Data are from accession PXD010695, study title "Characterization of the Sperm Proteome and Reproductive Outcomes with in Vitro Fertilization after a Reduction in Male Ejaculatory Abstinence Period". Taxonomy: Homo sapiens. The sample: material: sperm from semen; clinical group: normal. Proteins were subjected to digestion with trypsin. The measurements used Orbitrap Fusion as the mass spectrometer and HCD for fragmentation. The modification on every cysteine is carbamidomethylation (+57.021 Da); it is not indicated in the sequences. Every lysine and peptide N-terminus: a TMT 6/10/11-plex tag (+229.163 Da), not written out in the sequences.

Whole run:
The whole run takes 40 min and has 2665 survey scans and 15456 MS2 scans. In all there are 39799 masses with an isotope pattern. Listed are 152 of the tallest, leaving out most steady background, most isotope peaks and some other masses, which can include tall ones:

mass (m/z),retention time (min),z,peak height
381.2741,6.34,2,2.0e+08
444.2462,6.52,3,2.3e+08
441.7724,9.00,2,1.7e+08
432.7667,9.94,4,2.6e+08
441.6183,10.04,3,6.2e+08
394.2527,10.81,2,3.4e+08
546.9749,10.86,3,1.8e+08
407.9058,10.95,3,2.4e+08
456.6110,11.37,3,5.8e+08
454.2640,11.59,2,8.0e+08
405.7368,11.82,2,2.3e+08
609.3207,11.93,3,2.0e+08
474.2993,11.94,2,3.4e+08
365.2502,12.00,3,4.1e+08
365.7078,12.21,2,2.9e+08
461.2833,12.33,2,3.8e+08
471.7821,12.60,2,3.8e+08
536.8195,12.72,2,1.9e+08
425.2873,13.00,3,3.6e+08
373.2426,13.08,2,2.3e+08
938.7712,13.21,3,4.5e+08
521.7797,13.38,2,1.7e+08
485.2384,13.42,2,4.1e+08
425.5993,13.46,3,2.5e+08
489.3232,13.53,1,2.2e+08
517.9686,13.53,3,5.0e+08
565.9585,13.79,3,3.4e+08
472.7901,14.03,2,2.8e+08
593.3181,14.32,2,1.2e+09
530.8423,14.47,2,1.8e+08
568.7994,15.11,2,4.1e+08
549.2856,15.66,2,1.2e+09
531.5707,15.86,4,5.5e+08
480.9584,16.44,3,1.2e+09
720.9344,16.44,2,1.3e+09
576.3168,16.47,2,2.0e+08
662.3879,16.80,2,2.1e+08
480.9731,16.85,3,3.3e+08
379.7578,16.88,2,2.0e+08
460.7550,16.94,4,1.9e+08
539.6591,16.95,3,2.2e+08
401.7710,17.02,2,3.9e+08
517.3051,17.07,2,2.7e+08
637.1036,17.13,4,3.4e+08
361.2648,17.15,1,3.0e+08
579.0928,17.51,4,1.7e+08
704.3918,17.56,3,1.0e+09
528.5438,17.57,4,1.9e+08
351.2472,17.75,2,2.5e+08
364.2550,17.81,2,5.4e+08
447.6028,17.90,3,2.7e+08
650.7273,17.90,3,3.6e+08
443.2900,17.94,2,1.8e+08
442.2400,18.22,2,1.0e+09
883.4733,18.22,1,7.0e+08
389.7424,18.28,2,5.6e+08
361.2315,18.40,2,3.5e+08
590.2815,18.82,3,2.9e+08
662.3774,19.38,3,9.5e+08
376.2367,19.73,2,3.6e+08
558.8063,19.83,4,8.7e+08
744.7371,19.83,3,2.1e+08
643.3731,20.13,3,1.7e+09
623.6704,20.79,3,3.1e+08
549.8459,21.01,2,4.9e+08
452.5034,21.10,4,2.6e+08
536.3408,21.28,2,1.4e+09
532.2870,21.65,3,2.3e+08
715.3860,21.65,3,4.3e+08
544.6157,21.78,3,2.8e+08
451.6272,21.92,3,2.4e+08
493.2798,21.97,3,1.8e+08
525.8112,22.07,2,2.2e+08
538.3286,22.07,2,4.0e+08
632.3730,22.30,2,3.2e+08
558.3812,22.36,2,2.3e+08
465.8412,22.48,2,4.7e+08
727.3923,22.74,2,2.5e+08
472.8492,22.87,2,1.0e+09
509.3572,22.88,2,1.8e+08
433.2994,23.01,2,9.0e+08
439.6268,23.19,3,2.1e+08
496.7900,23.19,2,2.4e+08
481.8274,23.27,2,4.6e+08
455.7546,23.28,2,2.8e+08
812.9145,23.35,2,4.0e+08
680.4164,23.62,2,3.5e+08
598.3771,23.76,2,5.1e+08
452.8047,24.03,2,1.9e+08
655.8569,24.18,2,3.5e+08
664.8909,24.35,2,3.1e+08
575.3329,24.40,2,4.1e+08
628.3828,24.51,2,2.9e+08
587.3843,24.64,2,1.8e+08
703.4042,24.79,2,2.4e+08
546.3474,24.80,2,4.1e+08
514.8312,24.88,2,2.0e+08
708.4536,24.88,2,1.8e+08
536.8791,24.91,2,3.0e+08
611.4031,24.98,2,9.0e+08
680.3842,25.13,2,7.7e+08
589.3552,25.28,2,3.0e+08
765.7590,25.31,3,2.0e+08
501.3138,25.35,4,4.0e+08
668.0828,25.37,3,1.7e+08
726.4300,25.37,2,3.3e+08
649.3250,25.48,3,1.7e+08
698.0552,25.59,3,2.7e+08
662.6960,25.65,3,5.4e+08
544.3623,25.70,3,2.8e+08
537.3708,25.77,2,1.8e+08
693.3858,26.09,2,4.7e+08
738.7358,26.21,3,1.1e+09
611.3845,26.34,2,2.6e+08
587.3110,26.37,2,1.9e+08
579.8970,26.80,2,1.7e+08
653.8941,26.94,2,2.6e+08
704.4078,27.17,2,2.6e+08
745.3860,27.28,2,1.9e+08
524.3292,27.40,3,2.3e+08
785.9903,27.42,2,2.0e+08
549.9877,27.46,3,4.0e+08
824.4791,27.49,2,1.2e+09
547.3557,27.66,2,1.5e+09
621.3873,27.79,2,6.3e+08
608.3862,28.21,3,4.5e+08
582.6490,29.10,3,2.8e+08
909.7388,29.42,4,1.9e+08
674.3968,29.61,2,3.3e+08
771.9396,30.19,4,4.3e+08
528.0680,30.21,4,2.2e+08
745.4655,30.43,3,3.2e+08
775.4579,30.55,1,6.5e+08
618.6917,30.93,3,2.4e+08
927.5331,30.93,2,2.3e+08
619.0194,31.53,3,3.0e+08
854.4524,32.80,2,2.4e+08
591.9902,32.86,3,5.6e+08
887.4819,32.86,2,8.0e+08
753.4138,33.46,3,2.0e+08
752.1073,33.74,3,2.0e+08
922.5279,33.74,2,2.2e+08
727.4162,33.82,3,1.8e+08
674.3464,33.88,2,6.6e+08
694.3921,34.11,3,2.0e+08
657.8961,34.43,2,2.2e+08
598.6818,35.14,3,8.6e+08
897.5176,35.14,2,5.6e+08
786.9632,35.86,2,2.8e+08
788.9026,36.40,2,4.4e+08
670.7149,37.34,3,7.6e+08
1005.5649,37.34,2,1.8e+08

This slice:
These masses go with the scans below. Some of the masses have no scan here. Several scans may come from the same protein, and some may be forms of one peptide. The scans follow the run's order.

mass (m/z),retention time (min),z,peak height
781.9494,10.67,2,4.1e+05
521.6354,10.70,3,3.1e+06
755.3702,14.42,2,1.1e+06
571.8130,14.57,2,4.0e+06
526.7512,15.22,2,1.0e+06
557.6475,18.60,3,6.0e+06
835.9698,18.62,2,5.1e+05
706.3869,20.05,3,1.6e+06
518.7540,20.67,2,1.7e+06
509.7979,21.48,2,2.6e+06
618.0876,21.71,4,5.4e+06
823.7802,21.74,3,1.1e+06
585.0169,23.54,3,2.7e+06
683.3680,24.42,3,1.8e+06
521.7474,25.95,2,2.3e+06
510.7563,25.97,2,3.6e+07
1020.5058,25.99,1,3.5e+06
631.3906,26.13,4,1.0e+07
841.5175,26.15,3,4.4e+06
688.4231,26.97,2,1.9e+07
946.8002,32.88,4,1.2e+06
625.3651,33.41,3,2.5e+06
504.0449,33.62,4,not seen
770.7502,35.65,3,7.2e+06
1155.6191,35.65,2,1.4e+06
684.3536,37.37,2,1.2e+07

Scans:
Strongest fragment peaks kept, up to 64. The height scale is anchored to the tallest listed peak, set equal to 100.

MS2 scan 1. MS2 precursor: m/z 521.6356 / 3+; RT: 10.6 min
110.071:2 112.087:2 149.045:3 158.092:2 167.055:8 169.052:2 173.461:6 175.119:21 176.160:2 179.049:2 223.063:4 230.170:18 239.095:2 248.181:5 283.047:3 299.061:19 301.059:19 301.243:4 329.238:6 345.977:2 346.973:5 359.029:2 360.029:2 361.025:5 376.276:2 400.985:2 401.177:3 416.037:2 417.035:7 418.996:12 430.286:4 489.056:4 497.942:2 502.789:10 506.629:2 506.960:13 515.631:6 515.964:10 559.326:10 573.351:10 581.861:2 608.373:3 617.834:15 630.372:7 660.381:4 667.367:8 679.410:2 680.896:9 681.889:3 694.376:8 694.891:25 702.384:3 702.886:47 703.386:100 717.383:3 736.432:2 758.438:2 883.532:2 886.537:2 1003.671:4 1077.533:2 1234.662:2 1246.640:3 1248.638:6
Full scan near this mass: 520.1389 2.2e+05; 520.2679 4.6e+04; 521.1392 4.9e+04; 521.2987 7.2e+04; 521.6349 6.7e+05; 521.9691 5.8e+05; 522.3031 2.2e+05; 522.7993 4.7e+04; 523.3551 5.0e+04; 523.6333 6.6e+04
Putative peptide: VTETQKNER
ID confidence: 99%
Runners-up: none
Fragment matches: y(1) +R at 175.119, y(6) 2+ at 502.789, y(8) +TE at 1234.662, y(8) 2+ at 617.834, b(1) +V at 329.238, b(2) +T at 430.286, b(3) +E at 559.326, b(4) +T at 660.381, b(6) 2+ +QK at 573.351, b(7) 2+ +N at 630.372, b(8) 2+ +E at 694.891, y(1)-NH3 at 158.092, y(3)-NH3 at 401.177, y(4)-NH3 at 758.438, a(1) at 301.243, p-H2O 3+ at 515.631, p-NH3 3+ at 515.964, R-NH3 immonium at 112.087, intact tag at 230.170

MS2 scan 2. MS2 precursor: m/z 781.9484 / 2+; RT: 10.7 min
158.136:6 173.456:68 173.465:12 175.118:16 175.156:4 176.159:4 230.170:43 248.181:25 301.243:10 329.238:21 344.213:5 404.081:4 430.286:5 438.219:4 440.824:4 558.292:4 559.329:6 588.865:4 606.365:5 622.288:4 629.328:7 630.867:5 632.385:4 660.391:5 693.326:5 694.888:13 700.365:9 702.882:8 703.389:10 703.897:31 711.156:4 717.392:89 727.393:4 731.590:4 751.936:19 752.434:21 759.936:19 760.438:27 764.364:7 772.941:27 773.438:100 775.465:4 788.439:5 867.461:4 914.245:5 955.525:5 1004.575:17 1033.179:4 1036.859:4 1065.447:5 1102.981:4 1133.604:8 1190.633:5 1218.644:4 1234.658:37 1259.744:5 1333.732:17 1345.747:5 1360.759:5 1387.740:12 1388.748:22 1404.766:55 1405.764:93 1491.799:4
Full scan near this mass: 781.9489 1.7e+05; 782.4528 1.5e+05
The same neutral mass as scan 1, in a different charge state and at about the same time. The peaks in common include that scan's b(1), b(2), b(3), b(8) 2+, y(1) and y(8).
Putative peptide: VTETQKNER
ID confidence: 99%
Runners-up: none
Fragment matches: y(1) +R at 175.118, y(4) +KNE at 775.465, y(6) +TQ at 1004.575, y(7) +E at 1133.604, y(8) +T at 1234.658, b(1) +V at 329.238, b(2) +T at 430.286, b(3) +E at 559.329, b(5) +TQ at 788.439, b(7) +KN at 1259.744, b(8) 2+ +E at 694.888, a(1) at 301.243, a(5) at 760.438, p-H2O 2+ at 772.941, p-NH3 2+ at 773.438, intact tag at 230.170

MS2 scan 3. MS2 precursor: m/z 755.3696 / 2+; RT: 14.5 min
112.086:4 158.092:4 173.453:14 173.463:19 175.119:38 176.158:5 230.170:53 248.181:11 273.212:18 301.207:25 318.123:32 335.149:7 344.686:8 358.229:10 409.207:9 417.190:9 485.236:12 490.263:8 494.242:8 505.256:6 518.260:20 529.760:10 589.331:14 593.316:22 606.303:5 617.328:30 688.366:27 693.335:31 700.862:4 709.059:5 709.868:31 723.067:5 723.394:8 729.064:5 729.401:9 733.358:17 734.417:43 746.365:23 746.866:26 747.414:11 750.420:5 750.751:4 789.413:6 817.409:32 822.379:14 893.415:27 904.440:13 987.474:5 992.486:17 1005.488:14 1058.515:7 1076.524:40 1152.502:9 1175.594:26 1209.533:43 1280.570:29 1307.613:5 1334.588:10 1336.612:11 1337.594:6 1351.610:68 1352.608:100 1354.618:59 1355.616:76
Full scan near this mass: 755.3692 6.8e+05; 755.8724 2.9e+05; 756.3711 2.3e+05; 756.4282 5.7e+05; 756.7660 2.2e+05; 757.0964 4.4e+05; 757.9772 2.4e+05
Putative peptide: AGCVAESTAVCR
ID confidence: 99%
Runners-up: none
Fragment matches: y(1) +R at 175.119, y(2) +C at 335.149, y(4) +AV at 505.256, y(5) +T at 606.303, y(6) +S at 693.335, y(7) +E at 822.379, y(8) +A at 893.415, y(9) +V at 992.486, y(11) +GC at 1209.533, b(1) +A at 301.207, b(2) +G at 358.229, b(3) +C at 518.260, b(4) +V at 617.328, b(5) +A at 688.366, b(6) +E at 817.409, b(7) +S at 904.440, b(8) +T at 1005.488, b(9) +A at 1076.524, b(10) +V at 1175.594, y(1)-NH3 at 158.092, y(2)-NH3 at 318.123, y(3)-NH3 at 417.190, b(8)-H2O at 987.474, b(9)-H2O at 1058.515, a(1) at 273.212, a(3) at 490.263, a(4) at 589.331, a(6) at 789.413, p-H2O 2+ at 746.365, R-NH3 immonium at 112.086, intact tag at 230.170, p-H2O 2+ isotope at 746.866

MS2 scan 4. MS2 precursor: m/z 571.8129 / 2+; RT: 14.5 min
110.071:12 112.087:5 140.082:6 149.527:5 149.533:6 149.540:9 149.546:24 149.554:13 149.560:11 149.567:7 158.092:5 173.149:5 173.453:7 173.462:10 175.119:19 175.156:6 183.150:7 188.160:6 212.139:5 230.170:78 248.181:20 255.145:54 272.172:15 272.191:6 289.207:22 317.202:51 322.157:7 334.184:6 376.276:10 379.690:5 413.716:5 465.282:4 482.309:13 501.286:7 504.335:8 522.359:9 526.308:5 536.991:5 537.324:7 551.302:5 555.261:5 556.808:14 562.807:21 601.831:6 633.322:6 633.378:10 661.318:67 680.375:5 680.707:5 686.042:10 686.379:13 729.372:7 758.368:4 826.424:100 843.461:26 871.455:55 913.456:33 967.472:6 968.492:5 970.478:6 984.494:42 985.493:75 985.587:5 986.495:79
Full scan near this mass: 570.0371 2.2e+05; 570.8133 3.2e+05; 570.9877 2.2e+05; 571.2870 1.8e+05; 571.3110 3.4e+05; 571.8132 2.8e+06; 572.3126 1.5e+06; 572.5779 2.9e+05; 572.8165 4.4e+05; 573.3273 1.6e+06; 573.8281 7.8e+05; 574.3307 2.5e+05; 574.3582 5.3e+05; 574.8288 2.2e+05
Putative peptide: SPSCPLPR
ID confidence: 99%
Runners-up: none
Fragment matches: y(1) +R at 175.119, y(2) +P at 272.172, y(4) +PL at 482.309, y(6) +SC at 729.372, y(7) +P at 826.424, y(7) 2+ at 413.716, b(1) +S at 317.202, b(3) +PS at 501.286, b(4) +C at 661.318, b(5) +P at 758.368, b(6) +L at 871.455, y(1)-NH3 at 158.092, y(2)-NH3 at 255.145, y(4)-NH3 at 465.282, a(1) at 289.207, a(4) at 633.322, a(6) at 843.461, p-H2O 2+ at 562.807, int. PSCPL at 555.261, R-NH3 immonium at 112.087, intact tag at 230.170

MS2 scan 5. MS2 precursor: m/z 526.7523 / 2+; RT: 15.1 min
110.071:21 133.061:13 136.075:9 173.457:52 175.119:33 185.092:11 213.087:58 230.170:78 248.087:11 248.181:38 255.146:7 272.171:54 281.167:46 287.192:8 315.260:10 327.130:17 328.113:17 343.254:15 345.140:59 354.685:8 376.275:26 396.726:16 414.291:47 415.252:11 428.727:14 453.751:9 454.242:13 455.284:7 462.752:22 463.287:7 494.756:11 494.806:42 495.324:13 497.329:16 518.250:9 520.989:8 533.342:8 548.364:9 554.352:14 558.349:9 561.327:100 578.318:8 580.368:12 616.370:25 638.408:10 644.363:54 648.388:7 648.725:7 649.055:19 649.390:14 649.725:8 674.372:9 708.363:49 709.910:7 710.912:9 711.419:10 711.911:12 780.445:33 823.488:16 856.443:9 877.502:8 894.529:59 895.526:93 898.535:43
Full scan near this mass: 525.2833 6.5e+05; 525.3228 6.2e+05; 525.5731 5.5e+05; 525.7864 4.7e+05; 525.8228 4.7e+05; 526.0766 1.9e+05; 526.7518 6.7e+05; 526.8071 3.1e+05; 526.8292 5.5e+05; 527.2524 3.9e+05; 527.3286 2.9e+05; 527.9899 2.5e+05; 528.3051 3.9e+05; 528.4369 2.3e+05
Putative peptide: LAM(+15.99)M(+15.99)PDN
ID confidence: 99%
Runners-up: none
Fragment matches: y(1) +N at 133.061, y(2) +D at 248.087, y(3) +P at 345.140, b(1) +L at 343.254, b(2) +A at 414.291, b(3) +M(+15.99) at 561.327, b(4) +M(+15.99) at 708.363, y(3)-H2O at 327.130, y(3)-NH3 at 328.113, b(3)-CH4SO at 497.329, b(4)-CH4SO at 644.363, b(6)-CH4SO at 856.443, a(1) at 315.260, p-CH4SO 2+ at 494.756, intact tag at 230.170

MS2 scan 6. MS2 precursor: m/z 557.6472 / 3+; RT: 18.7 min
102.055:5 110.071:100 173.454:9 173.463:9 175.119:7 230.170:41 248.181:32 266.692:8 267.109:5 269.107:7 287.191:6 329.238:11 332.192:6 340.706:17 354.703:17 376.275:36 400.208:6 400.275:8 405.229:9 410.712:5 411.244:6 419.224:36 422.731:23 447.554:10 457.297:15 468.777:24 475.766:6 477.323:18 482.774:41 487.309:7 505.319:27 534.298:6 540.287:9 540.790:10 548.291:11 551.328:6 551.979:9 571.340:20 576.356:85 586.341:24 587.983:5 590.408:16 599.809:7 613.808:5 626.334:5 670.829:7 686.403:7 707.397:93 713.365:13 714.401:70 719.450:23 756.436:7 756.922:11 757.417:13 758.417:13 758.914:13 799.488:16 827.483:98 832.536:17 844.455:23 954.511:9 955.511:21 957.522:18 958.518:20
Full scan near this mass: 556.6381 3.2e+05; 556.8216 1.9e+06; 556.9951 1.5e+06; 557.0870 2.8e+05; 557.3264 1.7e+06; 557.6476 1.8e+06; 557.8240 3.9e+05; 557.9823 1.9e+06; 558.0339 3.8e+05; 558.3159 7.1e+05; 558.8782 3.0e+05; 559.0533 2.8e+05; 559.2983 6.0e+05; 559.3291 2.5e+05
Putative peptide: VQEQLHMAEK
ID confidence: 99%
Runners-up: none
Fragment matches: y(1) +K at 376.275, y(2) +E at 505.319, y(3) +A at 576.356, y(4) +M at 707.397, y(5) +H at 844.455, y(5) 2+ at 422.731, b(1) +V at 329.238, b(2) +Q at 457.297, b(3) +E at 586.341, b(4) +Q at 714.401, b(5) +L at 827.483, b(6) 2+ +H at 482.774, b(7) 2+ +M at 548.291, y(2)-H2O at 487.309, y(7)-H2O 2+ at 534.298, a(4) at 686.403, a(5) at 799.488, p-NH3 3+ at 551.979, int. HM at 269.107, E immonium at 102.055, H immonium at 110.071, intact tag at 230.170

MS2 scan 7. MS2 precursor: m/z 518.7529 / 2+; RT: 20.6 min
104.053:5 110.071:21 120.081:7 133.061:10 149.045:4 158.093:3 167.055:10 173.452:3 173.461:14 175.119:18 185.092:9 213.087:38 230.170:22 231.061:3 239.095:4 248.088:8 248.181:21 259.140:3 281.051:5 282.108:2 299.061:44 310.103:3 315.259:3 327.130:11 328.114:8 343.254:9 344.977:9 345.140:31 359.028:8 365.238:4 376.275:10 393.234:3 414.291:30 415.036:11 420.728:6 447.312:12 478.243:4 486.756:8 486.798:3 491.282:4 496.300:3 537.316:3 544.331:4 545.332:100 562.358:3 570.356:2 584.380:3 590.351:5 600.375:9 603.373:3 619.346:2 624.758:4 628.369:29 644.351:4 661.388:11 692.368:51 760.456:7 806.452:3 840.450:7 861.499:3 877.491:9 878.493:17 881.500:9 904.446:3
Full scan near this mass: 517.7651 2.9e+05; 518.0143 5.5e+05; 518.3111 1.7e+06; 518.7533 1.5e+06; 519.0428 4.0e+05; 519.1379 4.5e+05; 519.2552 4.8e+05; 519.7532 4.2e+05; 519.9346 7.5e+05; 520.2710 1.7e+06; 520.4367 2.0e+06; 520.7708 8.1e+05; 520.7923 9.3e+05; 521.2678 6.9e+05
Relative to scan 5, this peptide measures about 16.00 Da lighter. Shared peaks include scan 5's b(1), b(2), y(1), y(2) and y(3). Shifted by that mass: scan 5's b(3) to 545.332, b(4) to 692.368.
Putative peptide: LAMM(+15.99)PDN
ID confidence: 99%
Runners-up: none
Fragment matches: y(1) +N at 133.061, y(2) +D at 248.088, y(3) +P at 345.140, b(1) +L at 343.254, b(2) +A at 414.291, b(3) +M at 545.332, b(4) +M(+15.99) at 692.368, b(6) +PD at 904.446, y(2)-NH3 at 231.061, y(3)-H2O at 327.130, y(3)-NH3 at 328.114, b(4)-CH4SO at 628.369, b(6)-CH4SO at 840.450, a(1) at 315.259, p-CH4SO 2+ at 486.756, M immonium at 104.053, intact tag at 230.170

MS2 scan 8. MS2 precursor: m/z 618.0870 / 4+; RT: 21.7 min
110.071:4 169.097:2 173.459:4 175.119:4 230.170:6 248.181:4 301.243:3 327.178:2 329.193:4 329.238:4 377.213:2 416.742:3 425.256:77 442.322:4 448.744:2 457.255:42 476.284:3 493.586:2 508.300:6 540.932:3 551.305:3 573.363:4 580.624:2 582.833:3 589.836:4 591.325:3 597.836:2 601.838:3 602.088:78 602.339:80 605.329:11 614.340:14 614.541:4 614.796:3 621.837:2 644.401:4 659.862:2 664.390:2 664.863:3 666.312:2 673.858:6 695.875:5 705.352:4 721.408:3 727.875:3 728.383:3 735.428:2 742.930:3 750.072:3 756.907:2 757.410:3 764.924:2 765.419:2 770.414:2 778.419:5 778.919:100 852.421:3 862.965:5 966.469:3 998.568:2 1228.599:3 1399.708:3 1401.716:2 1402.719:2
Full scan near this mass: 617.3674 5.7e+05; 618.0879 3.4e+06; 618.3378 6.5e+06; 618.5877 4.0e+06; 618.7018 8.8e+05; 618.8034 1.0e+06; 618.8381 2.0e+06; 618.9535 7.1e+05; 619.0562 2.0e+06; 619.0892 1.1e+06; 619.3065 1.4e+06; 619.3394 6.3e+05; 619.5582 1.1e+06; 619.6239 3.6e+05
Putative peptide: VLMATNRPDTLDPALM(+15.99)RPGR
ID confidence: 99%
Runners-up: none
Fragment matches: y(1) +R at 175.119, y(3) +PG at 329.193, y(8) 2+ at 457.255, y(11) 2+ +TLD at 621.837, y(13) 2+ +PD at 727.875, b(1) +V at 329.238, b(2) +L at 442.322, b(3) +M at 573.363, b(4) +A at 644.401, b(7) 2+ +TNR at 508.300, b(9) 2+ +PD at 614.340, b(10) 2+ +T at 664.863, b(11) 2+ +L at 721.408, b(12) 2+ +D at 778.919, b(14) 2+ +PA at 862.965, y(6)-NH3 at 728.383, y(8)-CH4SO 2+ at 425.256, y(8)-NH3 2+ at 448.744, y(11)-CH4SO 2+ at 589.836, y(13)-CH4SO 2+ at 695.875, b(7)-NH3 at 998.568, b(9)-H2O 2+ at 605.329, a(1) at 301.243, p-CH4SO 4+ at 602.088, intact tag at 230.170, p-CH4SO 4+ isotope at 602.339

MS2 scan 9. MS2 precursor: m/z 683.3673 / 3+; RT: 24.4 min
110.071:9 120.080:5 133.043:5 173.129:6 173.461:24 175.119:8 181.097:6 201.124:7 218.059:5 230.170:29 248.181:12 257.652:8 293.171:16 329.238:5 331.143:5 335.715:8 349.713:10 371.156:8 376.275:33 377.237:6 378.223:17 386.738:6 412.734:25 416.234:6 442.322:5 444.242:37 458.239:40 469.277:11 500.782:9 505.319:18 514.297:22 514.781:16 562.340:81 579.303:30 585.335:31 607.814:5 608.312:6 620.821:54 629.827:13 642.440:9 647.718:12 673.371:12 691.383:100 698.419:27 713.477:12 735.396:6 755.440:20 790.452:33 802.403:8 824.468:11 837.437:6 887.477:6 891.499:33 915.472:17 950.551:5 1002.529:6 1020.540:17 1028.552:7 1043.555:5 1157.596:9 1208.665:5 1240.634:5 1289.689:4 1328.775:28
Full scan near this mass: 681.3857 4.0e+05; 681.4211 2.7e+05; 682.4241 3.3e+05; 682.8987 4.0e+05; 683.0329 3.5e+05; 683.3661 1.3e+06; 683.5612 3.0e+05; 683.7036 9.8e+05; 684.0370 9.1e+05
Putative peptide: FHAIGCLETVEGEK
ID confidence: 99%
Runners-up: none
Fragment matches: y(1) +K at 376.275, y(2) +E at 505.319, y(3) +G at 562.340, y(4) +E at 691.383, y(5) +V at 790.452, y(6) +T at 891.499, y(7) +E at 1020.540, b(1) +F at 377.237, b(2) +H at 514.297, b(2) 2+ at 257.652, b(3) +A at 585.335, b(3) 2+ at 293.171, b(4) +I at 698.419, b(4) 2+ at 349.713, b(5) +G at 755.440, b(5) 2+ at 378.223, b(6) +C at 915.472, b(6) 2+ at 458.239, b(7) +L at 1028.552, b(7) 2+ at 514.781, b(8) +E at 1157.596, b(8) 2+ at 579.303, b(9) 2+ +T at 629.827, y(4)-H2O at 673.371, y(7)-H2O at 1002.529, b(9)-H2O at 1240.634, b(9)-H2O 2+ at 620.821, a(6) at 887.477, int. TV-CO at 173.129, int. TV at 201.124, int. GC at 218.059, int. IGC at 331.143, H immonium at 110.071, F immonium at 120.080, C(cam) immonium at 133.043, intact tag at 230.170

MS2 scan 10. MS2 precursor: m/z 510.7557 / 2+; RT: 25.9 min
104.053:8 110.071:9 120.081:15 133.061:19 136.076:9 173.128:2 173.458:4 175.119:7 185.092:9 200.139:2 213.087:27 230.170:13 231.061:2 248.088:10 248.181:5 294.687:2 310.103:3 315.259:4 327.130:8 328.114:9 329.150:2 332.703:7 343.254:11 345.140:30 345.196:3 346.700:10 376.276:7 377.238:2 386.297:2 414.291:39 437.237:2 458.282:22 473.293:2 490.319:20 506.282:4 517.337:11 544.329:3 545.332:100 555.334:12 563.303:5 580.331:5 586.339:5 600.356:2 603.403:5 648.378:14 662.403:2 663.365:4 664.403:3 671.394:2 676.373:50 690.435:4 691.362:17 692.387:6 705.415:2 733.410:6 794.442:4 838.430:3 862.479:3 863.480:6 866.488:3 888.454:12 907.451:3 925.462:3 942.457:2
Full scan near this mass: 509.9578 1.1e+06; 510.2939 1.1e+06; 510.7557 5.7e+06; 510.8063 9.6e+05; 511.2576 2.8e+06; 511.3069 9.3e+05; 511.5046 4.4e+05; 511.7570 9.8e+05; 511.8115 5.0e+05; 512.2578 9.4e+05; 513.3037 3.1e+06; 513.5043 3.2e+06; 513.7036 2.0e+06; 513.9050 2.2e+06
Relative to scan 7, the neutral mass is about 15.99 Da lighter. Recurring here: scan 7's b(1), b(2), b(3), y(1), y(2) and y(3). Shifted by that mass: scan 7's b(4) to 676.373, b(6) to 888.454.
Putative peptide: LAMMPDN
ID confidence: 99%
Runners-up: none
Fragment matches: y(1) +N at 133.061, y(2) +D at 248.088, y(3) +P at 345.140, b(1) +L at 343.254, b(2) +A at 414.291, b(3) +M at 545.332, b(4) +M at 676.373, b(6) +PD at 888.454, y(2)-NH3 at 231.061, y(3)-H2O at 327.130, y(3)-NH3 at 328.114, a(1) at 315.259, a(2) at 386.297, a(3) at 517.337, a(4) at 648.378, int. PD-CO at 185.092, int. PD at 213.087, M immonium at 104.053, intact tag at 230.170

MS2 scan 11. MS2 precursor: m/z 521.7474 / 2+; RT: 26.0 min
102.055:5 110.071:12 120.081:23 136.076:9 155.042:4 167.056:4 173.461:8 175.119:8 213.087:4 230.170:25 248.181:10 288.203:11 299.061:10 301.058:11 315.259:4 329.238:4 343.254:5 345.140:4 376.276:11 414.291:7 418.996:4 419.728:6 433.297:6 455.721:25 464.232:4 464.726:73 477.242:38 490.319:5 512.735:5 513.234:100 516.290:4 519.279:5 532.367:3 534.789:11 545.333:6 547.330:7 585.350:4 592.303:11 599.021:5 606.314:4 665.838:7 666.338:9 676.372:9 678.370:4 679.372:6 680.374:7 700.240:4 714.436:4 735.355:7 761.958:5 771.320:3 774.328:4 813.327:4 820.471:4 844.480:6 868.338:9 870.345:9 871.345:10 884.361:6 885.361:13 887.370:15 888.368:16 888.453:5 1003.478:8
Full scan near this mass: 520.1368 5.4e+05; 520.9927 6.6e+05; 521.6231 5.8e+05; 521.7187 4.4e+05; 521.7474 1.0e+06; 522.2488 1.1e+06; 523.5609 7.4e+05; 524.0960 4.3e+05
Putative peptide: none found

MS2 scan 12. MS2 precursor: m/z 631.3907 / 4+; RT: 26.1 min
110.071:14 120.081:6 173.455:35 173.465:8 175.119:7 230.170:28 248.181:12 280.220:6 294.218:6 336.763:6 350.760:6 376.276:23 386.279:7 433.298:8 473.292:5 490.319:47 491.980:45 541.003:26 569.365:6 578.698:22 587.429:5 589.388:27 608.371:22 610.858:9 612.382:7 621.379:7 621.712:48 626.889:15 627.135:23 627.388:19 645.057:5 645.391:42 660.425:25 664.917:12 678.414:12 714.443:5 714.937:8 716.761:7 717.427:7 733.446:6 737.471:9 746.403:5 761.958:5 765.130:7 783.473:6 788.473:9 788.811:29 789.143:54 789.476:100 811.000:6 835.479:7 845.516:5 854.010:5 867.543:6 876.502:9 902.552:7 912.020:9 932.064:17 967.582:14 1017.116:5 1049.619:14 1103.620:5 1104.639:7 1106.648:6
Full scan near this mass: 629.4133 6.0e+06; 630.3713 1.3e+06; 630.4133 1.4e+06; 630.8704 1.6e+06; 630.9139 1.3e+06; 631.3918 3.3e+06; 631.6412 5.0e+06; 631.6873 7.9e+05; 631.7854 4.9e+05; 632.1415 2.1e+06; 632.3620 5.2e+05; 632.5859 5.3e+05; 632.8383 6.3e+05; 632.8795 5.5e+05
Putative peptide: KIATEKDFLEAVNK
ID confidence: 99%
Runners-up: none
Fragment matches: y(1) +K at 376.276, y(2) +N at 490.319, y(3) +V at 589.388, y(4) +A at 660.425, y(6) +LE at 902.552, y(7) +F at 1049.619, y(11) 2+ at 876.502, y(12) 2+ +A at 912.020, b(1) +K at 587.429, b(1) 2+ at 294.218, b(2) 2+ +I at 350.760, b(3) 2+ +A at 386.279, b(7) 2+ at 737.471, b(7) 3+ at 491.980, b(8) 2+ +F at 811.000, b(8) 3+ at 541.003, b(9) 2+ +L at 867.543, b(9) 3+ at 578.698, b(10) 2+ +E at 932.064, b(10) 3+ at 621.712, b(11) 2+ +A at 967.582, b(11) 3+ at 645.391, b(12) 2+ +V at 1017.116, b(12) 3+ at 678.414, y(2)-NH3 at 473.292, p-H2O 4+ at 626.889, p-NH3 4+ at 627.135, int. KDFL at 733.446, F immonium at 120.081, intact tag at 230.170, p-NH3 4+ isotope at 627.388

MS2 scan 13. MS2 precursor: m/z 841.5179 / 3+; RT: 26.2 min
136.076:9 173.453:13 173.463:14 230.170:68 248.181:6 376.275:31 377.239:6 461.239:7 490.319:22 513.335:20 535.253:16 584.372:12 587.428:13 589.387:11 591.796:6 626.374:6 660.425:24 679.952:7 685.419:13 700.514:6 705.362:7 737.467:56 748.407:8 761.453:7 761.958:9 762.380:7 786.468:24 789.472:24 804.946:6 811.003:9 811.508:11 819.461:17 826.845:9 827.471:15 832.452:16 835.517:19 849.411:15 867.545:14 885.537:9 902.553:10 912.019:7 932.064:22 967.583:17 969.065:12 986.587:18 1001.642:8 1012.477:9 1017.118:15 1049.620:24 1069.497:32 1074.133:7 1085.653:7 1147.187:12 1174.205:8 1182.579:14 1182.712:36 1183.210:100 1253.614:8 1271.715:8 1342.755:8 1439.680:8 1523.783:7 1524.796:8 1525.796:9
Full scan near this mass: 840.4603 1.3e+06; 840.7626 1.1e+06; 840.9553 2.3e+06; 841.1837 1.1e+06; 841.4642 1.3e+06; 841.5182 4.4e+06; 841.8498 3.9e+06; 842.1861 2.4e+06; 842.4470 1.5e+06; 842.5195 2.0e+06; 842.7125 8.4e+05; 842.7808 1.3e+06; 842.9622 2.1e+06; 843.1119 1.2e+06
Same neutral mass as scan 12, at another charge and at about the same time. Shared peaks include scan 12's b(12) 2+, y(1), y(2), y(3), y(4), y(6), y(7) and y(12) 2+.
Putative peptide: KIATEKDFLEAVNK
ID confidence: 99%
Runners-up: none
Fragment matches: y(1) +K at 376.275, y(2) +N at 490.319, y(3) +V at 589.387, y(4) +A at 660.425, y(5) +E at 789.472, y(6) +L at 902.553, y(7) +F at 1049.620, y(9) 2+ +KD at 761.453, y(12) 2+ +ATE at 912.019, b(1) +K at 587.428, b(2) +I at 700.514, b(5) +ATE at 1001.642, b(6) 2+ +K at 679.952, b(7) 2+ +D at 737.467, b(8) 2+ +F at 811.003, b(9) 2+ +L at 867.545, b(10) 2+ +E at 932.064, b(11) 2+ +A at 967.583, b(12) 2+ +V at 1017.118, b(13) 2+ +N at 1074.133, p-H2O 3+ at 835.517, intact tag at 230.170, y(9) 2+ isotope at 761.958, b(8) 2+ isotope at 811.508
Likely interfering peptide: CAPFGSYGIAGEVTVTTAHK, 3+, precursor 842.11. Ions: b(2) at 461.239, y(2) at 513.335, y(3) at 584.372, y(4) at 685.419, b(4) at 705.362, b(5) at 762.380, y(5) at 786.468, b(6) at 849.411, y(6) at 885.537, y(7) at 986.587, b(7) at 1012.477, b(8) at 1069.497, y(8) at 1085.653, b(9) at 1182.579, b(10) at 1253.614, y(10) at 1271.715, y(11) at 1342.755, b(12) at 1439.680

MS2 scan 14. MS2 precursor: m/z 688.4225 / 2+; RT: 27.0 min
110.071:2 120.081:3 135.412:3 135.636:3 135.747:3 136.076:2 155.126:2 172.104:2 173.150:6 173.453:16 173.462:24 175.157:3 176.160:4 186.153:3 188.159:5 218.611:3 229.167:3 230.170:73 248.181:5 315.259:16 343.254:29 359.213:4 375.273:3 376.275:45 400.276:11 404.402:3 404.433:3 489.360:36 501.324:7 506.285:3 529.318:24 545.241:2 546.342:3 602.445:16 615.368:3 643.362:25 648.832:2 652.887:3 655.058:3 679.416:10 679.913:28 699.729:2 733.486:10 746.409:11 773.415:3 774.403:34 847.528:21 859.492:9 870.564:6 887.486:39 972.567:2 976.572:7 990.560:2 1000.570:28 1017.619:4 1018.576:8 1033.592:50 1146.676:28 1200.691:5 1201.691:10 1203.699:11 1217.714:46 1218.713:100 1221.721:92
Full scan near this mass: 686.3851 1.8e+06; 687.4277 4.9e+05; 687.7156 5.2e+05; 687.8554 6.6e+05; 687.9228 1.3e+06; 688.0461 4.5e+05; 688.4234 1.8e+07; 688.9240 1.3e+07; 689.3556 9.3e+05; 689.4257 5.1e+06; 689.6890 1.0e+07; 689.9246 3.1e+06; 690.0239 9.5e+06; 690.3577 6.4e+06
Putative peptide: LGENMILK
ID confidence: 99%
Runners-up: none
Fragment matches: y(1) +K at 376.275, y(2) +L at 489.360, y(3) +I at 602.445, y(4) +M at 733.486, y(5) +N at 847.528, y(6) +E at 976.572, y(7) +G at 1033.592, b(1) +L at 343.254, b(2) +G at 400.276, b(3) +E at 529.318, b(4) +N at 643.362, b(5) +M at 774.403, b(6) +I at 887.486, b(7) +L at 1000.570, a(1) at 315.259, a(3) at 501.324, a(4) at 615.368, a(5) at 746.409, a(6) at 859.492, p-H2O 2+ at 679.416, p-NH3 2+ at 679.913, intact tag at 230.170

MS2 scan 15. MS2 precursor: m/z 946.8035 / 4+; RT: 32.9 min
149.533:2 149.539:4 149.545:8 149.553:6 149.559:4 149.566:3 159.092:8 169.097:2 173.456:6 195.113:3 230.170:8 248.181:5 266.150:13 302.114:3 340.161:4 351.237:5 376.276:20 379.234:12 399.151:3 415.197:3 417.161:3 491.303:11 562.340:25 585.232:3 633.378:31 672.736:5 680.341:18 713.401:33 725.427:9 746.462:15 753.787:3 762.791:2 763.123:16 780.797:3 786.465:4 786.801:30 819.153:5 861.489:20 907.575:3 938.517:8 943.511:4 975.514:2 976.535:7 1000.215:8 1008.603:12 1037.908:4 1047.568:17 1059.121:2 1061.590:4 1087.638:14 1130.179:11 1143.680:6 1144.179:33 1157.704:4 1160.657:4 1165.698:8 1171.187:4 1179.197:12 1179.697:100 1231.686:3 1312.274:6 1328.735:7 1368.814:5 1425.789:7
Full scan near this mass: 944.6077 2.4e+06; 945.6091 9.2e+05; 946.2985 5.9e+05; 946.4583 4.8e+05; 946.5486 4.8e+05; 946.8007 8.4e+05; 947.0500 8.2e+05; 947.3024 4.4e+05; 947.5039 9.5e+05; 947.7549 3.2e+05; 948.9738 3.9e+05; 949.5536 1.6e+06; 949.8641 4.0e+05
Putative peptide: KINELTGIKESDTGLAPPALWDLAADK with an M+1 precursor
ID confidence: 99%
Runners-up: none
Fragment matches: y(1) +K at 376.276, y(2) +D at 491.303, y(3) +A at 562.340, y(4) +A at 633.378, y(5) +L at 746.462, y(6) +D at 861.489, y(7) +W at 1047.568, y(8) +L at 1160.657, y(9) +A at 1231.686, y(10) +P at 1328.735, y(11) +P at 1425.789, y(11) 2+ at 713.401, b(10) 2+ at 907.575, b(12) 2+ +SD at 1008.603, b(12) 3+ at 672.736, b(13) 2+ +T at 1059.121, b(14) 2+ +G at 1087.638, b(14) 3+ at 725.427, b(15) 2+ +L at 1144.179, b(15) 3+ at 763.123, b(16) 2+ +A at 1179.697, b(16) 3+ at 786.801, b(17) 3+ +P at 819.153, b(19) 2+ +PA at 1312.274, b(20) 2+ +L at 1368.814, b(16)-NH3 2+ at 1171.187, int. AP at 169.097, int. PP at 195.113, int. APP at 266.150, int. WD at 302.114, int. LAPP at 379.234, int. LWD at 415.197, int. PPALWD at 680.341, W immonium at 159.092, intact tag at 230.170

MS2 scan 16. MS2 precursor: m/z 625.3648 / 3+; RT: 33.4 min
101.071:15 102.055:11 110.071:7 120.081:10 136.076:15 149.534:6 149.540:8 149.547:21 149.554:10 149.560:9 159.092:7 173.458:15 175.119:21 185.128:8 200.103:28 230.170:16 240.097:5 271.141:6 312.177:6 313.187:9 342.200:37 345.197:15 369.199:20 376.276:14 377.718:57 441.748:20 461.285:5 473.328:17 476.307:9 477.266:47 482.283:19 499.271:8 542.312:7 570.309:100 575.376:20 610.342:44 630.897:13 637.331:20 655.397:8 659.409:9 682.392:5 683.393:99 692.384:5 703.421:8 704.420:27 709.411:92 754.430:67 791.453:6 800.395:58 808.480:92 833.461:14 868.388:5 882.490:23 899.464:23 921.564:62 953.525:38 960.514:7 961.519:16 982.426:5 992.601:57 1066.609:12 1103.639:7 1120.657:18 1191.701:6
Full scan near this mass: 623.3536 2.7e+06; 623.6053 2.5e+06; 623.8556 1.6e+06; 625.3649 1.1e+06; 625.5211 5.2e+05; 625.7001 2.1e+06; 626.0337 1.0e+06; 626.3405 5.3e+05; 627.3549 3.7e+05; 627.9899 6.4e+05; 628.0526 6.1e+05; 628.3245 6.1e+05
Putative peptide: DPGALAQALVVQLGHR
ID confidence: 99%
Runners-up: none
Fragment matches: y(1) +R at 175.119, y(2) +H at 312.177, y(3) +G at 369.199, y(4) +L at 482.283, y(5) +Q at 610.342, y(6) +V at 709.411, y(7) +V at 808.480, y(8) +L at 921.564, y(8) 2+ at 461.285, y(9) +A at 992.601, y(10) +Q at 1120.657, y(11) +A at 1191.701, b(1) +D at 345.197, b(3) +PG at 499.271, b(4) +A at 570.309, b(5) +L at 683.393, b(6) +A at 754.430, b(7) +Q at 882.490, b(8) +A at 953.525, b(9) +L at 1066.609, y(6)-NH3 at 692.384, y(7)-NH3 at 791.453, y(10)-NH3 at 1103.639, a(4) at 542.312, a(5) at 655.397, int. AL at 185.128, int. AQ at 200.103, int. AQA at 271.141, int. LAQ at 313.187, Q immonium at 101.071, H immonium at 110.071, intact tag at 230.170

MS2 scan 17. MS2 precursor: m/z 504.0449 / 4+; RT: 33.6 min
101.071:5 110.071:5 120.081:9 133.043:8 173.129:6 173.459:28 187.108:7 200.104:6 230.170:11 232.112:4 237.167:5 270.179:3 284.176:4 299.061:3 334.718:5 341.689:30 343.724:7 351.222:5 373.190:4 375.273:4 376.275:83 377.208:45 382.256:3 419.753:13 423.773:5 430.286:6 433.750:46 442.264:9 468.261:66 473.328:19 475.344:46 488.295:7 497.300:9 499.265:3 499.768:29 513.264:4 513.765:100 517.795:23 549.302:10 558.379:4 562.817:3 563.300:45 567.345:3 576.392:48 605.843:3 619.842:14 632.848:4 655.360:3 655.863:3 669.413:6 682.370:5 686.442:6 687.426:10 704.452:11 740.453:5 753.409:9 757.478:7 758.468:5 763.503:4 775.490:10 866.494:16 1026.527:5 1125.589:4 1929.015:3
Putative peptide: SLHDALCVLAQTVK
ID confidence: 99%
Runners-up: none
Fragment matches: y(1) +K at 376.275, y(2) +V at 475.344, y(3) +T at 576.392, y(4) +Q at 704.452, y(5) +A at 775.490, b(2) +SL at 430.286, b(3) +H at 567.345, b(3) 2+ at 284.176, b(4) +D at 682.370, b(4) 2+ at 341.689, b(5) +A at 753.409, b(5) 2+ at 377.208, b(6) +L at 866.494, b(6) 2+ at 433.750, b(7) +C at 1026.527, b(7) 2+ at 513.765, b(8) +V at 1125.589, b(8) 2+ at 563.300, b(9) 2+ +L at 619.842, b(10) 2+ +A at 655.360, y(3)-H2O at 558.379, y(4)-H2O at 686.442, y(4)-NH3 at 687.426, y(4)-H2O 2+ at 343.724, y(5)-H2O at 757.478, int. AQ at 200.104, int. LCV at 373.190, Q immonium at 101.071, H immonium at 110.071, C(cam) immonium at 133.043, intact tag at 230.170, b(10) 2+ isotope at 655.863

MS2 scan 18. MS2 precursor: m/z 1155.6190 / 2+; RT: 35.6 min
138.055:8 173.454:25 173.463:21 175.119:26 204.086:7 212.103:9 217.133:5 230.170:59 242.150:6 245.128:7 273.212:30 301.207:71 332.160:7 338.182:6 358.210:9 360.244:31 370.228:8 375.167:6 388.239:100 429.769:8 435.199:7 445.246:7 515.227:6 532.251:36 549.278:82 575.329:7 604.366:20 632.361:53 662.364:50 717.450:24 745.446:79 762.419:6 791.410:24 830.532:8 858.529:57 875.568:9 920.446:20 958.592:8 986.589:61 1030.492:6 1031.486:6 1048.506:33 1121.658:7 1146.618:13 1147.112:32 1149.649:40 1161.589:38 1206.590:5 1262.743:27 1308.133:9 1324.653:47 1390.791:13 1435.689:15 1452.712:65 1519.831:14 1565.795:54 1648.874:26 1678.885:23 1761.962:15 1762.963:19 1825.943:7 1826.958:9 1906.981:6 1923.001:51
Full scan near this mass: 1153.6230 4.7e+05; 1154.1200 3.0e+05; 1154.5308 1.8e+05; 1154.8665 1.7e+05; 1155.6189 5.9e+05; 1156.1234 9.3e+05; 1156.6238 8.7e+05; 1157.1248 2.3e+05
Putative peptide: ASPFLLQYIQEEIPNYR
ID confidence: 99%
Runners-up: none
Fragment matches: y(1) +R at 175.119, y(2) +Y at 338.182, y(4) +PN at 549.278, y(5) +I at 662.364, y(6) +E at 791.410, y(7) +E at 920.446, y(8) +Q at 1048.506, y(9) +I at 1161.589, y(10) +Y at 1324.653, y(11) +Q at 1452.712, y(12) +L at 1565.795, y(13) +L at 1678.885, y(14) +F at 1825.943, y(15) +P at 1923.001, b(1) +A at 301.207, b(2) +S at 388.239, b(4) +PF at 632.361, b(5) +L at 745.446, b(6) +L at 858.529, b(7) +Q at 986.589, b(8) +Y at 1149.649, b(9) +I at 1262.743, b(10) +Q at 1390.791, b(11) +E at 1519.831, b(12) +E at 1648.874, b(13) +I at 1761.962, y(3)-NH3 at 435.199, y(4)-NH3 at 532.251, y(8)-H2O at 1030.492, y(8)-NH3 at 1031.486, y(11)-NH3 at 1435.689, b(2)-H2O at 370.228, a(1) at 273.212, a(2) at 360.244, a(4) at 604.366, a(5) at 717.450, a(6) at 830.532, a(7) at 958.592, a(8) at 1121.658, p-H2O 2+ at 1146.618, p-NH3 2+ at 1147.112, int. PN at 212.103, int. PF-CO at 217.133, int. LQ at 242.150, int. PF at 245.128, int. SPF at 332.160, int. PFL at 358.210, int. PNY at 375.167, int. SPFL at 445.246, int. PFLLQY at 762.419, intact tag at 230.170, b(13) isotope at 1762.963, y(14) isotope at 1826.958

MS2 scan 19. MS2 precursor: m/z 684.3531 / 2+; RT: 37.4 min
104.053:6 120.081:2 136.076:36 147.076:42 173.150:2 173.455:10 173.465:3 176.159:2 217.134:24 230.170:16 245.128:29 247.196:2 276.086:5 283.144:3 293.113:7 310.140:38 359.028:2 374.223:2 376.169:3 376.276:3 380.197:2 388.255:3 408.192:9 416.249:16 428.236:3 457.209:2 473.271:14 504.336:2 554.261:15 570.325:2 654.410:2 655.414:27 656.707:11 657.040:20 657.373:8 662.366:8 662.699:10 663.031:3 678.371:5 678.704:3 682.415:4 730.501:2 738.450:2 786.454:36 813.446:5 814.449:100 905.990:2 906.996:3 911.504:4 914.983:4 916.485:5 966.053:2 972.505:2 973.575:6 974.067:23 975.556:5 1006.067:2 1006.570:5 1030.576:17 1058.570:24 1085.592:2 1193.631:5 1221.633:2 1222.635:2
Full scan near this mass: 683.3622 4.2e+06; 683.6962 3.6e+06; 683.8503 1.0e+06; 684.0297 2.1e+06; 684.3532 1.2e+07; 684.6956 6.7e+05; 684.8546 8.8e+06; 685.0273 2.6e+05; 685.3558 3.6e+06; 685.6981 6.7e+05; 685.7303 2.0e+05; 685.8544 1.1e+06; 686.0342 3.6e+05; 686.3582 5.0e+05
Putative peptide: WGPLMPFYQ
ID confidence: 99%
Runners-up: none
Fragment matches: y(1) +Q at 147.076, y(2) +Y at 310.140, y(3) +F at 457.209, y(4) +P at 554.261, b(1) +W at 416.249, b(2) +G at 473.271, b(3) +P at 570.325, b(5) +LM at 814.449, b(6) +P at 911.504, b(7) +F at 1058.570, b(8) +Y at 1221.633, y(2)-NH3 at 293.113, a(1) at 388.255, a(5) at 786.454, a(7) at 1030.576, a(8) at 1193.631, int. PF-CO at 217.134, int. PF at 245.128, int. MPF at 376.169, int. PFY at 408.192, M immonium at 104.053, F immonium at 120.081, Y immonium at 136.076, intact tag at 230.170, b(8) isotope at 1222.635

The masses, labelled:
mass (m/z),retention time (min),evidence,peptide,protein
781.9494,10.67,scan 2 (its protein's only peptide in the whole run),VTETQKNER,RDX (rests on one peptide)
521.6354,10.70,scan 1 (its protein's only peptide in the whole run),VTETQKNER,RDX (rests on one peptide)
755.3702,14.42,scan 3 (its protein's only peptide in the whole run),AGCVAESTAVCR,FCGBP (rests on one peptide)
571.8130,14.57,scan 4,SPSCPLPR,PRR30
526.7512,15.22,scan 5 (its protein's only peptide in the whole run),LAM(+15.99)M(+15.99)PDN,SYNGR4 (rests on one peptide)
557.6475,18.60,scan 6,VQEQLHMAEK,LZTFL1
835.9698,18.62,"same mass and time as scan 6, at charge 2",VQEQLHMAEK,LZTFL1
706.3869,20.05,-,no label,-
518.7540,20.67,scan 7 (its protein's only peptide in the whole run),LAMM(+15.99)PDN,SYNGR4 (rests on one peptide)
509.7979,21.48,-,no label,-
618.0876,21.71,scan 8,VLMATNRPDTLDPALM(+15.99)RPGR,PSMC2
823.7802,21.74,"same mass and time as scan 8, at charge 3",VLMATNRPDTLDPALM(+15.99)RPGR,PSMC2
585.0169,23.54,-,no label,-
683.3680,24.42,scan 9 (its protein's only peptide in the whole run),FHAIGCLETVEGEK,TRAF2 (rests on one peptide)
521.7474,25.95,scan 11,no label,-
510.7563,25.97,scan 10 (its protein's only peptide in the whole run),LAMMPDN,SYNGR4 (rests on one peptide)
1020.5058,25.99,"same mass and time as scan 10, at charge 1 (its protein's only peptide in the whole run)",LAMMPDN,SYNGR4 (rests on one peptide)
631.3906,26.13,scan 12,KIATEKDFLEAVNK,PSMC2
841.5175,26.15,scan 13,KIATEKDFLEAVNK,PSMC2
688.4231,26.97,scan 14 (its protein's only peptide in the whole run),LGENMILK,TSFM (rests on one peptide)
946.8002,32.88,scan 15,KINELTGIKESDTGLAPPALWDLAADK with an M+1 precursor,PSMC2
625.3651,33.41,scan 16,DPGALAQALVVQLGHR,PRR30
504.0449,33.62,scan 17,SLHDALCVLAQTVK,CCT2
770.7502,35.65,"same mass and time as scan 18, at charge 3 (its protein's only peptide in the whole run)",ASPFLLQYIQEEIPNYR,PRPSAP1 (rests on one peptide)
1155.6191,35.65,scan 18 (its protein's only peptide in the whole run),ASPFLLQYIQEEIPNYR,PRPSAP1 (rests on one peptide)
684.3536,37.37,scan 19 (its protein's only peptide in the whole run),WGPLMPFYQ,SPMIP9 (rests on one peptide)

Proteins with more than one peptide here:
- Scans 4 and 16: 2 peptides of Proline-rich protein 30 (PRR30, Q53SZ7). These scans cover residues 207-222 and 260-267 of its 412 residues.
- Scans 8, 12, 13 and 15: 3 peptides of 26S proteasome regulatory subunit 7 (PSMC2, P35998). These scans cover residues 58-84, 317-336 and 402-415 of its 433 residues.